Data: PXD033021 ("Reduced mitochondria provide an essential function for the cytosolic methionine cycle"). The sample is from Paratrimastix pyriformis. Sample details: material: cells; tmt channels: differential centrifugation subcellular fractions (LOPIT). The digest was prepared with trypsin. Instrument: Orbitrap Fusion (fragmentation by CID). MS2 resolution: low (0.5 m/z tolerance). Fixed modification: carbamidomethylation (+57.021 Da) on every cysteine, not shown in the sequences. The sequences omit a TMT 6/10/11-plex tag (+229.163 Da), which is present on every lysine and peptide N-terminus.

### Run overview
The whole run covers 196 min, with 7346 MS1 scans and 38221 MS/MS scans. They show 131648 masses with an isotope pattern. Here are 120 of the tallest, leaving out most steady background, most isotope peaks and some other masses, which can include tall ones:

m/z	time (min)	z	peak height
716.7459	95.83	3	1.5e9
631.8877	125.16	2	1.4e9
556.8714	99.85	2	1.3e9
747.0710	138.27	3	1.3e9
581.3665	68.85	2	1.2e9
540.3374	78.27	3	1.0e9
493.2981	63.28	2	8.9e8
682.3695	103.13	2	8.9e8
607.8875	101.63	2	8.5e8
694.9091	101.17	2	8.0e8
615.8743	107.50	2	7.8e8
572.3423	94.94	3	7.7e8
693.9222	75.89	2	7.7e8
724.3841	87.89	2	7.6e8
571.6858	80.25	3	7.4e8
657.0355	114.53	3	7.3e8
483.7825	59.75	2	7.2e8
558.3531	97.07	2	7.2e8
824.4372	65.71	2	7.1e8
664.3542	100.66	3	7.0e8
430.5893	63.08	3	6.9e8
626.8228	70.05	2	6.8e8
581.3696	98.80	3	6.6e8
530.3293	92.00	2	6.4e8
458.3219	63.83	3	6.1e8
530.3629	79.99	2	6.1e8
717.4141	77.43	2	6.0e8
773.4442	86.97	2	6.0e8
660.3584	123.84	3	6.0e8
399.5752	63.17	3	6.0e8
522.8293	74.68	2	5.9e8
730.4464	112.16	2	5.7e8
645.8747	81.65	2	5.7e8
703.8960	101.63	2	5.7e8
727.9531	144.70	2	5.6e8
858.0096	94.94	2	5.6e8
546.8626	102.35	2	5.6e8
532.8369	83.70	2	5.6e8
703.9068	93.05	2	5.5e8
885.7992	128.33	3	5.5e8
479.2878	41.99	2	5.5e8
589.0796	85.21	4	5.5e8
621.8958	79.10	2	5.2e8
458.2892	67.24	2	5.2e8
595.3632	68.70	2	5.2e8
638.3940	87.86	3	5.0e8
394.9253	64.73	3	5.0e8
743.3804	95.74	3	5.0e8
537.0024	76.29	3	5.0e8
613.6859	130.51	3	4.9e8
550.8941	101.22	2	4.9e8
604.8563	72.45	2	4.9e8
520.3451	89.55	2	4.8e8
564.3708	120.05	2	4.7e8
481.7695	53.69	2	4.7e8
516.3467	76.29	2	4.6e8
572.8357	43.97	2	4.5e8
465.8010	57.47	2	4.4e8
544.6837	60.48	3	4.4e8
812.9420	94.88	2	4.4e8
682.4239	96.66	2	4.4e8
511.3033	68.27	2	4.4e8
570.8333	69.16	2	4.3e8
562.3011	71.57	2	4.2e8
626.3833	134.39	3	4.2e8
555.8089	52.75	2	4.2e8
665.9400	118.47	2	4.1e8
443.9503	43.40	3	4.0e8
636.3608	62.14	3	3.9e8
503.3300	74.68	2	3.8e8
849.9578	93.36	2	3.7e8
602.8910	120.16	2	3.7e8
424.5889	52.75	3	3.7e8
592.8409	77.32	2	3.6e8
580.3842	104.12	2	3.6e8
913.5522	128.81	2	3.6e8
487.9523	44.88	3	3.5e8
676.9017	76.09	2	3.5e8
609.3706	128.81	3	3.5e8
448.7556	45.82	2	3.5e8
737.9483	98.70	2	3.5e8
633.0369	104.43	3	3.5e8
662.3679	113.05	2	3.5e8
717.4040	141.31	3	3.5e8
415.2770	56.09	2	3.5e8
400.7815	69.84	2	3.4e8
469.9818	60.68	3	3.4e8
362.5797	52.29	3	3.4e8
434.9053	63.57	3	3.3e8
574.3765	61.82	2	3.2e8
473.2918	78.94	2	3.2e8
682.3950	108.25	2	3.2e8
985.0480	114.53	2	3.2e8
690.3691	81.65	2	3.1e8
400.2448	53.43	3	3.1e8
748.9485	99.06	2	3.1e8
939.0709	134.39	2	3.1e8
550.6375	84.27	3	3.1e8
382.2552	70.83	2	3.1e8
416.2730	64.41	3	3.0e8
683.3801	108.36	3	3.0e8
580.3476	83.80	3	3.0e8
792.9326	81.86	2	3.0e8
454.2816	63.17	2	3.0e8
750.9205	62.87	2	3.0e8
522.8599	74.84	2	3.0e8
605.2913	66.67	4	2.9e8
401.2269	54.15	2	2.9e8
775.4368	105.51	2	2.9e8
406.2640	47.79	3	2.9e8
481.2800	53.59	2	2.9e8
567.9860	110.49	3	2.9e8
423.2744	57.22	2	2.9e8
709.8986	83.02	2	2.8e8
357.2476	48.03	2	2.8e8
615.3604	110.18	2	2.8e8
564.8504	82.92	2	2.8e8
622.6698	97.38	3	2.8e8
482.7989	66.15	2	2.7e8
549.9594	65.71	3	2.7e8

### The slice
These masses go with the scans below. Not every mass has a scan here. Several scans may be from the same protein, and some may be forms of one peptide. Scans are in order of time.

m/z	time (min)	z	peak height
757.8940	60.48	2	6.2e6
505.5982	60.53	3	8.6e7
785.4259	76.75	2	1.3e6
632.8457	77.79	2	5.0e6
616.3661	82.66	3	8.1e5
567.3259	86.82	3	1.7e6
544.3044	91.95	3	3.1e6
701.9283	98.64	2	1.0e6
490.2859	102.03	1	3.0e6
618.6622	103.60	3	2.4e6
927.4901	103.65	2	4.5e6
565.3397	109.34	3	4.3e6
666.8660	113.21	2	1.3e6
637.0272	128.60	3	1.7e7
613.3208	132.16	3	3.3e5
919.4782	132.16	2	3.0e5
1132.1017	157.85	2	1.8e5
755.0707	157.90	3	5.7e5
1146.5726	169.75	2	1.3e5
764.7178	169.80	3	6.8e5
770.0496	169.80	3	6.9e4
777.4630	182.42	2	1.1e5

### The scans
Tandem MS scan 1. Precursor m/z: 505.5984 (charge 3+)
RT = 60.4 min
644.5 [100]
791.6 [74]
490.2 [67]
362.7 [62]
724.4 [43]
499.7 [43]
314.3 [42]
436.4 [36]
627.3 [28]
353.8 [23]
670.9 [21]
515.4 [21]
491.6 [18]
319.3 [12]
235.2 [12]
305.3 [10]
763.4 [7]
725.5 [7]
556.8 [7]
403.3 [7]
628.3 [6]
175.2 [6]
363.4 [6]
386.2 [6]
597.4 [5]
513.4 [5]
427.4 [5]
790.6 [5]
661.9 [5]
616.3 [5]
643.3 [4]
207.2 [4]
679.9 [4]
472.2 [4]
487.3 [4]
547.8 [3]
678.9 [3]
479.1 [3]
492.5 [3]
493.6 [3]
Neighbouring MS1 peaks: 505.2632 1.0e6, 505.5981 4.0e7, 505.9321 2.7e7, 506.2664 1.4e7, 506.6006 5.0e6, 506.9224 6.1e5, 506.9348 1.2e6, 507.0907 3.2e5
Match: GVEEFPHSVER 99%
Ions assigned:
- y1, 175.2
- y3, 403.3
- y4, 490.2
- y5, 627.3
- y5^2+, 314.3
- y6, 724.4
- y6^2+, 362.7
- y7^2+, 436.4
- b3, 515.4
- b4, 644.5
- b5, 791.6
- b7^2+, 513.4
- b10^2+, 670.9
- y5-H2O^2+, 305.3
- y6-H2O^2+, 353.8
- a3, 487.3
- prec-H2O^3+, 499.7
- y5 13C, 628.3
- y6 13C, 725.5

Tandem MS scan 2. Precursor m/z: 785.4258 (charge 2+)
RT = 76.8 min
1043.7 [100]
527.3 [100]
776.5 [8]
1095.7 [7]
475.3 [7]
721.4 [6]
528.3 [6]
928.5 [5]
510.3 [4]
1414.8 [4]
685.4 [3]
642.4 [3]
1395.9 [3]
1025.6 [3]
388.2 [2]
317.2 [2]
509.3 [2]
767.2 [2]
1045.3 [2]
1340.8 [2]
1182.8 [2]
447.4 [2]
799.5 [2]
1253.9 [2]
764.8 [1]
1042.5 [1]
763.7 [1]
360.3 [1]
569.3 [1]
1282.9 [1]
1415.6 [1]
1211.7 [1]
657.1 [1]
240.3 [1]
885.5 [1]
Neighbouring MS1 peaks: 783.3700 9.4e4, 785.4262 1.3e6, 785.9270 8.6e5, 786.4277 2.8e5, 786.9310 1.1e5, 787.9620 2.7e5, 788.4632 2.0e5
Match: SASPINQ[Deamidated]DPAALR 95%
Ions assigned:
- y5, 527.3
- y6, 642.4
- y10, 1095.7
- y11, 1182.8
- b1, 317.2
- b2, 388.2
- b3, 475.3
- b5, 685.4
- b6, 799.5
- b7, 928.5
- b8, 1043.7
- b10, 1211.7
- b12, 1395.9
- y5-H2O, 509.3
- y5-NH3, 510.3
- b8-H2O, 1025.6
- a2, 360.3
- prec-H2O^2+, 776.5
- y5 13C, 528.3

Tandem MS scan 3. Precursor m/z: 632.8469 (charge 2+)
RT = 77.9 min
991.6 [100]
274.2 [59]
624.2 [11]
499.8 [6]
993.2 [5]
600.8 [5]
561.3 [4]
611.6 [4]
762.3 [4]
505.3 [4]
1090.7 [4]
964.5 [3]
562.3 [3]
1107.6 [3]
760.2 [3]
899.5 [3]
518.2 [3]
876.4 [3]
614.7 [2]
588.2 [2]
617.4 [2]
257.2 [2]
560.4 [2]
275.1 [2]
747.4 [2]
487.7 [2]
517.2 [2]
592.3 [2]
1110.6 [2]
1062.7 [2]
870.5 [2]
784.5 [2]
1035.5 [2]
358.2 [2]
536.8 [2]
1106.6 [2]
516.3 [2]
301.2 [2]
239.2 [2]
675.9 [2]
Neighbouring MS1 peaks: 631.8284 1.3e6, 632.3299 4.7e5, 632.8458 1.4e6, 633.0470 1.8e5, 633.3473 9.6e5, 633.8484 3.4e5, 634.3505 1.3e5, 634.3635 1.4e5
Match: AGFSGLNDVR 99%
Ions assigned:
- y2, 274.2
- y7, 760.2
- y9, 964.5
- b3, 505.3
- b6, 762.3
- b7, 876.4
- b8, 991.6
- b9, 1090.7
- y2-NH3, 257.2
- prec-H2O^2+, 624.2

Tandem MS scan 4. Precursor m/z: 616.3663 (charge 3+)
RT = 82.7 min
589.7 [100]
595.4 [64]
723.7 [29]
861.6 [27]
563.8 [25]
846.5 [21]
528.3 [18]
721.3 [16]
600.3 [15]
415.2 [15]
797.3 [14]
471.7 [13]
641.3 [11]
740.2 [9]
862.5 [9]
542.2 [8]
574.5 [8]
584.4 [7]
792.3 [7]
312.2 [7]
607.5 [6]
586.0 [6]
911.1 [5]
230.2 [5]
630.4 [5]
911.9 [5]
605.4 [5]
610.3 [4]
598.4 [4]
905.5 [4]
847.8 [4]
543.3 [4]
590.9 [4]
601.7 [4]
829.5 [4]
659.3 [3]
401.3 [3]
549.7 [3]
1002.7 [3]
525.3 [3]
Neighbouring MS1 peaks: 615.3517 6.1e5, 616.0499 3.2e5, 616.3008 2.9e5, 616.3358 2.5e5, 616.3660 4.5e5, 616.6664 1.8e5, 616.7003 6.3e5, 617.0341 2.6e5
Match: KIEILAPTSTCR 99%
Ions assigned:
- y6, 721.3
- y7, 792.3
- y8, 905.5
- y10^2+, 574.5
- b3, 829.5
- b3^2+, 415.2
- b4^2+, 471.7
- b5^2+, 528.3
- b6^2+, 563.8

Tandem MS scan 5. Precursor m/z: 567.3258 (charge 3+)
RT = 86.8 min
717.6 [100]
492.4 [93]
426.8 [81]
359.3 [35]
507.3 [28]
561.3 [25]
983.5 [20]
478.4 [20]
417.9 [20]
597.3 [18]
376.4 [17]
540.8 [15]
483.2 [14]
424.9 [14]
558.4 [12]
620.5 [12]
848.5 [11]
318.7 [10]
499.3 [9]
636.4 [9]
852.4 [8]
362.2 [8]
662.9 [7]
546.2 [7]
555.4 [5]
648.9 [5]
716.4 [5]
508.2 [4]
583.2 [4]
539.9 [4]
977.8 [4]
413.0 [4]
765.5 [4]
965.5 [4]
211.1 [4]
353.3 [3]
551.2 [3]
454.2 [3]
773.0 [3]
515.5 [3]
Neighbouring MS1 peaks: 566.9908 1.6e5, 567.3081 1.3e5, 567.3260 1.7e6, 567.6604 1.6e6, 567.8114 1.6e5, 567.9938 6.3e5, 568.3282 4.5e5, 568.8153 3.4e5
Match: GVIHSEMPLMK 99%
Ions assigned:
- y1, 376.4
- y2, 507.3
- y3, 620.5
- y4, 717.6
- y5, 848.5
- y5^2+, 424.9
- b3, 499.3
- b4, 636.4
- b4^2+, 318.7
- b5^2+, 362.2
- b6, 852.4
- b6^2+, 426.8
- b7, 983.5
- b7^2+, 492.4
- b8^2+, 540.8
- b9^2+, 597.3
- b10^2+, 662.9
- y9-H2O^2+, 648.9
- b5-H2O^2+, 353.3
- b6-H2O^2+, 417.9
- b7-H2O, 965.5
- b7-H2O^2+, 483.2
- y4^2+ or y1-NH3, 359.3
- y2 13C, 508.2

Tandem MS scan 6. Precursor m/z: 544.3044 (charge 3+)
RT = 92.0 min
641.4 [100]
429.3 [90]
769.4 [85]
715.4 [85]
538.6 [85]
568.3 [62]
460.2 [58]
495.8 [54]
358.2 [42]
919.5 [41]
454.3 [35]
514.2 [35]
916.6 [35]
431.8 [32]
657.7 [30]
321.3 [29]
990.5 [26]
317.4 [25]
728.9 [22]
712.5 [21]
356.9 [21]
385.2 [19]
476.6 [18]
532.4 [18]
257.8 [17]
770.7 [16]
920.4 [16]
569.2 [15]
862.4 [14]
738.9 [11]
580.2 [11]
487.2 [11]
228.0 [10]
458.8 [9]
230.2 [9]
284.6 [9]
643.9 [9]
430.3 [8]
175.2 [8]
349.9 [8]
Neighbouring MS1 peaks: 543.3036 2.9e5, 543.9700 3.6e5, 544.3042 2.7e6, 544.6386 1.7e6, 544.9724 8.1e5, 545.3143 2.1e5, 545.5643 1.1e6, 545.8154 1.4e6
Match: QAIVAGFFNHAAR 99%
Ions assigned:
- y1, 175.2
- y4, 454.3
- y5, 568.3
- y5^2+, 284.6
- y6, 715.4
- y7, 862.4
- y7^2+, 431.8
- y8, 919.5
- y8^2+, 460.2
- y9, 990.5
- y9^2+, 495.8
- b2, 429.3
- b4, 641.4
- b4^2+, 321.3
- b5, 712.5
- b5^2+, 356.9
- b6, 769.4
- b6^2+, 385.2
- b7, 916.6
- b7^2+, 458.8
- b8^2+, 532.4
- b10^2+, 657.7
- b12^2+, 728.9
- a3, 514.2
- y6^2+ or b1, 358.2
- prec-H2O^3+, 538.6
- b2 13C, 430.3
- y5 13C, 569.2
- y8 13C, 920.4

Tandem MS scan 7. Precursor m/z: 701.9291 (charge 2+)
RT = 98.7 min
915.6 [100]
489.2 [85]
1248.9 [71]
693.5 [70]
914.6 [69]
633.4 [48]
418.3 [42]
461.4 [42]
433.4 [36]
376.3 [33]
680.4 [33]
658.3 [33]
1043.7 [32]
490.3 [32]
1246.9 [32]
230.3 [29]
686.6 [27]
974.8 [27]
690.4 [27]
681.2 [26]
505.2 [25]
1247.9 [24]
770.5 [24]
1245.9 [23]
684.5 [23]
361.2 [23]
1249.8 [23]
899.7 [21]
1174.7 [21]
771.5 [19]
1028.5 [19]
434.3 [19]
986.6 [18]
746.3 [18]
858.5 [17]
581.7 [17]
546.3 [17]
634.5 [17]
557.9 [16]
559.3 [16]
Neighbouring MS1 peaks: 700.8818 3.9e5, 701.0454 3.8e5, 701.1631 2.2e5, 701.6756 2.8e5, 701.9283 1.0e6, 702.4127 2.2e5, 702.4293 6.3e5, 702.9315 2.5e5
Match: MGAPALSIGK 99%
Ions assigned:
- y1, 376.3
- y2, 433.4
- y3, 546.3
- y4, 633.4
- y5, 746.3
- y7, 914.6
- b1, 361.2
- b2, 418.3
- b3, 489.2
- b6, 770.5
- a3, 461.4
- b3 13C, 490.3
- y4 13C, 634.5

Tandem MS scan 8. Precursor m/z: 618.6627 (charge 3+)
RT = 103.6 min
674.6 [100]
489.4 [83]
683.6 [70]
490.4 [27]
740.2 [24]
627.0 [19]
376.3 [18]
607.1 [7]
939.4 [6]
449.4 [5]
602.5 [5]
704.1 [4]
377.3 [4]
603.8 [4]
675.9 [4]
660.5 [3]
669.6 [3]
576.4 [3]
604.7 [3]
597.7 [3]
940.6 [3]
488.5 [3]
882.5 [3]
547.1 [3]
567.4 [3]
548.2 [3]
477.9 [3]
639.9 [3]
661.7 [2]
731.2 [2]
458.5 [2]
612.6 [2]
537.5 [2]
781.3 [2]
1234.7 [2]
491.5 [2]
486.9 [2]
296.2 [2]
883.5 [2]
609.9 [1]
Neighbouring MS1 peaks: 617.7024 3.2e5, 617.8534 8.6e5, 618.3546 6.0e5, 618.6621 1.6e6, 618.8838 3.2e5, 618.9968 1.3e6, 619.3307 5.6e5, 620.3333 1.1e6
Match: FEDCTGPDTIIK 99%
Ions assigned:
- y1, 376.3
- y2, 489.4
- y3, 602.5
- y6^2+, 458.5
- b1, 377.3
- b4, 781.3
- b5, 882.5
- b6, 939.4
- b8^2+, 576.4
- b9^2+, 627.0
- b10^2+, 683.6
- b11^2+, 740.2
- y6-H2O^2+, 449.4
- y7-H2O^2+, 477.9
- b8-H2O^2+, 567.4
- b10-H2O^2+ or y10^2+, 674.6
- y2 13C, 490.4
- b5 13C, 883.5
- b6 13C, 940.6

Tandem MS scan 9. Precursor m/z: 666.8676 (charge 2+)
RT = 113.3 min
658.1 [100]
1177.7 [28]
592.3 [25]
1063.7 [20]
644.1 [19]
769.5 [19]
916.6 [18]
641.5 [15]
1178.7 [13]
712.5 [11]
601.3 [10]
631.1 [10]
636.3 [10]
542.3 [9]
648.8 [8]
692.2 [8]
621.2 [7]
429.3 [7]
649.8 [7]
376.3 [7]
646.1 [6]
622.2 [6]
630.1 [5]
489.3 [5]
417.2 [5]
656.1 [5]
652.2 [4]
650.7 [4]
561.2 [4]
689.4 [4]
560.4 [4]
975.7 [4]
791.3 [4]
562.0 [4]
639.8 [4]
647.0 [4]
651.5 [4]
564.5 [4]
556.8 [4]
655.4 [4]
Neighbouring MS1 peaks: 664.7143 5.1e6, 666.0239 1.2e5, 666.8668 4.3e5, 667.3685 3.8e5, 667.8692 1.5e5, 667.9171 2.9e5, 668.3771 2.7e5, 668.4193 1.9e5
Against scan 6, the neutral mass is about 298.17 Da lighter. Recurring here: scan 6's b2, b4, b5, b6 and b7. Moved by the same mass: scan 6's y6 to 417.2 (y3 here), y8 to 621.2 (y5 here).
Match: QAIVAGFFNH 99%
Ions assigned:
- y3, 417.2
- y5, 621.2
- y7, 791.3
- b2, 429.3
- b3, 542.3
- b4, 641.5
- b5, 712.5
- b6, 769.5
- b7, 916.6
- b8, 1063.7
- b9, 1177.7
- prec-H2O^2+, 658.1
- b9 13C, 1178.7

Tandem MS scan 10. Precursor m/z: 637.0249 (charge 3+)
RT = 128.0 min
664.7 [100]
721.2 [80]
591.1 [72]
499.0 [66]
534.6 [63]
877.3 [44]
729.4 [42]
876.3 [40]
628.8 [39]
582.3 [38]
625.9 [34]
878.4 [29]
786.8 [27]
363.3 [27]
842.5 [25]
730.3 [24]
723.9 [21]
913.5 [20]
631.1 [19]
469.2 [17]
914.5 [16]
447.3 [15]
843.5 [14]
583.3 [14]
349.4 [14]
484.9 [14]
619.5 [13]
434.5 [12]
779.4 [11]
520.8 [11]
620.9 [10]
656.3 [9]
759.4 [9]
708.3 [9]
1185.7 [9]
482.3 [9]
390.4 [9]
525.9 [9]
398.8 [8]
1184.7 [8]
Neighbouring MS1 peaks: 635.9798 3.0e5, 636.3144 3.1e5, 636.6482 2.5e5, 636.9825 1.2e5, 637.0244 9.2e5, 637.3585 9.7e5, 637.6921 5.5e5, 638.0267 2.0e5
Match: LRPEAAEALFLMYR 99%
Ions assigned:
- y3, 469.2
- y4, 582.3
- y5, 729.4
- y6, 842.5
- y7, 913.5
- y10, 1184.7
- b4^2+, 363.3
- b5^2+, 398.8
- b6^2+, 434.5
- b7^2+, 499.0
- b8^2+, 534.6
- b9^2+, 591.1
- b10^2+, 664.7
- b11^2+, 721.2
- b12^2+, 786.8
- b2-NH3, 482.3
- b4-NH3, 708.3
- b5-NH3, 779.4
- prec-H2O^3+, 631.1
- y4 13C, 583.3
- y5 13C, 730.3
- y6 13C, 843.5

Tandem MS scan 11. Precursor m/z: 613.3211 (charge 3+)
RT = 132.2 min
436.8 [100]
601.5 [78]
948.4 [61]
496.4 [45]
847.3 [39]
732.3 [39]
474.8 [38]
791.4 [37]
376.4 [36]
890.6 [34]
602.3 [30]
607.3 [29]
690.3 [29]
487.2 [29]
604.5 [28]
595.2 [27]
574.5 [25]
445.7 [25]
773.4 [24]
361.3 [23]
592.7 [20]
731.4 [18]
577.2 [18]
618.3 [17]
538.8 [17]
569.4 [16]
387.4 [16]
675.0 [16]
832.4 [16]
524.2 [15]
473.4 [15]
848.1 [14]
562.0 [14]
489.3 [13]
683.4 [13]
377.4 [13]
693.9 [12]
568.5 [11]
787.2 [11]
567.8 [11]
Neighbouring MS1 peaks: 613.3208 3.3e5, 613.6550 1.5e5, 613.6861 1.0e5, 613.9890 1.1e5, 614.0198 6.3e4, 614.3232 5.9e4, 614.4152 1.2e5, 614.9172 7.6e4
Match: ISFLTVTDNPCWR 99%
Ions assigned:
- y2, 361.3
- y4, 618.3
- y5, 732.3
- y6, 847.3
- y7, 948.4
- y7^2+, 474.8
- y8^2+, 524.2
- b3, 577.2
- b4, 690.3
- b5, 791.4
- b6, 890.6
- b6^2+, 445.7
- b7^2+, 496.4
- b12^2+, 832.4
- b5-H2O, 773.4
- b6-H2O^2+, 436.8
- y6 13C, 848.1

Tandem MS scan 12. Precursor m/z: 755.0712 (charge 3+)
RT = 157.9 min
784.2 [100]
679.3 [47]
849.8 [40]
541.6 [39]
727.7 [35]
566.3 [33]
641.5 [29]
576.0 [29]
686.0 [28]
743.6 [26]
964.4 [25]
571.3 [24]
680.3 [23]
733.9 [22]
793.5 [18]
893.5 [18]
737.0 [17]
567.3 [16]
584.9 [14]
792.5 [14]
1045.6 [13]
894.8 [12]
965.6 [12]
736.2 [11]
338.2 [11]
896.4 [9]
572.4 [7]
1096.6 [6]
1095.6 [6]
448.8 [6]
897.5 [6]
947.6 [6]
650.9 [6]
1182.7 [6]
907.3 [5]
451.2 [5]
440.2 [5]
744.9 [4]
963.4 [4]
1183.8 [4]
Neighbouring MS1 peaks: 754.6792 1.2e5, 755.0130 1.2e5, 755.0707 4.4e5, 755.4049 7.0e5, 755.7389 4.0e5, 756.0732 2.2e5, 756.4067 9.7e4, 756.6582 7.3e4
Match: GNGLPDINASMATLIDIYR 99%
Ions assigned:
- y2, 338.2
- y3, 451.2
- y4, 566.3
- y5, 679.3
- y6, 792.5
- y7, 893.5
- y9, 1095.6
- y10, 1182.7
- b4, 571.3
- b7, 896.4
- b7^2+, 448.8
- b9^2+, 541.6
- b10^2+, 584.9
- b12^2+, 686.0
- b13^2+, 736.2
- b15^2+, 849.8
- b17^2+, 963.4
- y8-NH3, 947.6
- b3-H2O, 440.2
- b10-H2O^2+, 576.0
- b11-H2O^2+, 641.5
- b14-H2O^2+, 784.2
- y4 13C, 567.3
- b4 13C, 572.4
- y5 13C, 680.3
- b7 13C, 897.5
- y10 13C, 1183.8

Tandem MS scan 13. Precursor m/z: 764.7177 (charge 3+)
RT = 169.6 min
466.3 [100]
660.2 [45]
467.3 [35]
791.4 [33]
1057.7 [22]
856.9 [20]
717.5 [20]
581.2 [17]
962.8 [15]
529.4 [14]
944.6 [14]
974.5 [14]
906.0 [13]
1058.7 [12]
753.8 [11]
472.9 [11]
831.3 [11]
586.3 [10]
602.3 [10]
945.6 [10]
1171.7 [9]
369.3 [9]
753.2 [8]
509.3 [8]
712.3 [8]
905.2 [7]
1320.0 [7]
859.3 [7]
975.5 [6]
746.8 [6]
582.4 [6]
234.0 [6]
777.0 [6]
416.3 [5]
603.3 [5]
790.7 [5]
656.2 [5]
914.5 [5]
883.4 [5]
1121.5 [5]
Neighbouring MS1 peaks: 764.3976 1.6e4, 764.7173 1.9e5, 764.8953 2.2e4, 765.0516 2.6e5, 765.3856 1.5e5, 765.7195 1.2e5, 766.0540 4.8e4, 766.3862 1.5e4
Match: AMGINDLLNFDFMDPPPR 99%
Ions assigned:
- y3, 369.3
- y4, 466.3
- y4^2+, 234.0
- y5, 581.2
- y6, 712.3
- y7, 859.3
- y8, 974.5
- y9, 1121.5
- b4, 602.3
- b6, 831.3
- b6^2+, 416.3
- b7, 944.6
- b7^2+, 472.9
- b8, 1057.7
- b8^2+, 529.4
- b9, 1171.7
- b9^2+, 586.3
- b10^2+, 660.2
- b11^2+, 717.5
- b12^2+, 791.4
- b13^2+, 856.9
- b15^2+, 962.8
- b14-H2O^2+, 905.2
- y4 13C, 467.3
- y5 13C, 582.4
- b7 13C, 945.6
- y8 13C, 975.5
- b8 13C, 1058.7

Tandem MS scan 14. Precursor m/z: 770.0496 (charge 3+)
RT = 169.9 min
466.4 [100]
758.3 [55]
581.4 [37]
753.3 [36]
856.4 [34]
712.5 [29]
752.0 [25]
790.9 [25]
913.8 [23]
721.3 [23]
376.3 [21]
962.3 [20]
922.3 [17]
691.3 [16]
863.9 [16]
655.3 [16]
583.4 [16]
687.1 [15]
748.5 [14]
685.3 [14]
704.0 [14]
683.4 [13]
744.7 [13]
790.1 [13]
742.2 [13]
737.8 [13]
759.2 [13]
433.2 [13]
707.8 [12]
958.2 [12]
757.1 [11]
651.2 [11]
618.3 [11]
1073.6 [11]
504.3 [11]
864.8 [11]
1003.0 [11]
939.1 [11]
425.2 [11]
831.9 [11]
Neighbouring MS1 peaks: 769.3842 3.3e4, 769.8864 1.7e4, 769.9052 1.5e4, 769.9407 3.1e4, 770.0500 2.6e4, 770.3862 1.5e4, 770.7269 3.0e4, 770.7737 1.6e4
Relative to scan 13, this peptide measures about 16.00 Da heavier. The peaks in common include that scan's y4, y5 and y6. Shifted by that mass: scan 13's b8 to 1073.6.
Match: AM[Oxidation]GINDLLNFDFMDPPPR 85%
Ions assigned:
- y4, 466.4
- y5, 581.4
- y6, 712.5
- b8, 1073.6
- b12-H2O^2+, 790.1
- b4 or y10^2+, 618.3
- b14^2+ or y16-H2O^2+, 922.3

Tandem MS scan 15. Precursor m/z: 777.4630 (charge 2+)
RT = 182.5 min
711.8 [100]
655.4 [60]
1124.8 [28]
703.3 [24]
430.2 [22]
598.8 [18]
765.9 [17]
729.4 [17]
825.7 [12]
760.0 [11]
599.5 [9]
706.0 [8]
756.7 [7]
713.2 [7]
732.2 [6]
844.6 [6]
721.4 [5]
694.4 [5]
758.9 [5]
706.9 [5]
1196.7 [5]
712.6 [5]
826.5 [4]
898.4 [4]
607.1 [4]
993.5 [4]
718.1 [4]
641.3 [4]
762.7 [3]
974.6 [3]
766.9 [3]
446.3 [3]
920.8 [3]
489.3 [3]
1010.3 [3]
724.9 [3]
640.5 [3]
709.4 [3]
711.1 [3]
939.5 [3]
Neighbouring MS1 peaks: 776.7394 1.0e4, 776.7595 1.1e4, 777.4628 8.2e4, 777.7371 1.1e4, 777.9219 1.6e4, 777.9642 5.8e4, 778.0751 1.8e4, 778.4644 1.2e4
Match: SIPAMPLQELIL 99%
Ions assigned:
- y7, 825.7
- y10, 1124.8
- b2, 430.2
- b5, 729.4
- b9, 1196.7

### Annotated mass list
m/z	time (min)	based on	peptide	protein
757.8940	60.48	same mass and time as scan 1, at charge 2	GVEEFPHSVER	CDT1 Geminin-binding domain-containing protein (A0ABQ8USV4)
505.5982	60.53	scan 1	GVEEFPHSVER	CDT1 Geminin-binding domain-containing protein (A0ABQ8USV4)
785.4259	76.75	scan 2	SASPINQ[Deamidated]DPAALR	CCT-beta (A0ABQ8UPV6)
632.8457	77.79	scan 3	AGFSGLNDVR	alpha-1,2-Mannosidase (A0ABQ8UKF1)
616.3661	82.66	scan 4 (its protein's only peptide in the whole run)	KIEILAPTSTCR	Ribonucleases P/MRP protein subunit RPP40 (A0ABQ8URI4) (rests on one peptide)
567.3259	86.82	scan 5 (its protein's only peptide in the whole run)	GVIHSEMPLMK	Pirin family protein (A0ABQ8U0B9) (rests on one peptide)
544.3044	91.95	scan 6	QAIVAGFFNHAAR	RNA helicase (A0ABQ8UV61)
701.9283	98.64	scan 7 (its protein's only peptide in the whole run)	MGAPALSIGK	Actin-related protein 4 - ARP4 (A0ABQ8UG80) (rests on one peptide)
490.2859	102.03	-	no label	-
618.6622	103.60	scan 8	FEDCTGPDTIIK	RNA helicase (A0ABQ8UV61)
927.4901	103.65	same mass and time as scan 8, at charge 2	FEDCTGPDTIIK	RNA helicase (A0ABQ8UV61)
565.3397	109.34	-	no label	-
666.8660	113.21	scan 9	QAIVAGFFNH	RNA helicase (A0ABQ8UV61)
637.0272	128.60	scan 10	LRPEAAEALFLMYR	alpha-1,2-Mannosidase (A0ABQ8UKF1)
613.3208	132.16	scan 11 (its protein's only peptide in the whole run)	ISFLTVTDNPCWR	Uncharacterized protein (A0ABQ8U8Z6) (rests on one peptide)
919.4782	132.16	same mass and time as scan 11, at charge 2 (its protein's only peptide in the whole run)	ISFLTVTDNPCWR	Uncharacterized protein (A0ABQ8U8Z6) (rests on one peptide)
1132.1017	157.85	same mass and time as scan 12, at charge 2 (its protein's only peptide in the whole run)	GNGLPDINASMATLIDIYR	Uncharacterized protein (A0ABQ8UNZ8) (rests on one peptide)
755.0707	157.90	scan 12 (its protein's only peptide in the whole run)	GNGLPDINASMATLIDIYR	Uncharacterized protein (A0ABQ8UNZ8) (rests on one peptide)
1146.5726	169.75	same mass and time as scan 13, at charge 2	AMGINDLLNFDFMDPPPR	RNA helicase (A0ABQ8UV61)
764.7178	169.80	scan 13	AMGINDLLNFDFMDPPPR	RNA helicase (A0ABQ8UV61)
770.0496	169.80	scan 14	AM[Oxidation]GINDLLNFDFMDPPPR	RNA helicase (A0ABQ8UV61)
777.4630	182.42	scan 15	SIPAMPLQELIL	CDT1 Geminin-binding domain-containing protein (A0ABQ8USV4)

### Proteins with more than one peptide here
- Scans 1 and 15: 2 peptides of CDT1 Geminin-binding domain-containing protein (PAPYR_1409, A0ABQ8USV4). These scans cover residues 22-33 and 72-82 of its 128 residues.
- Scans 3 and 10: 2 peptides of alpha-1,2-Mannosidase (PAPYR_5169, A0ABQ8UKF1). These scans cover residues 134-147 and 173-182 of its 236 residues.
- Scans 6, 8, 9, 13 and 14: 4 peptides of RNA helicase (PAPYR_216, A0ABQ8UV61). These scans cover residues 558-569, 871-888 and 1042-1054 of its 1149 residues.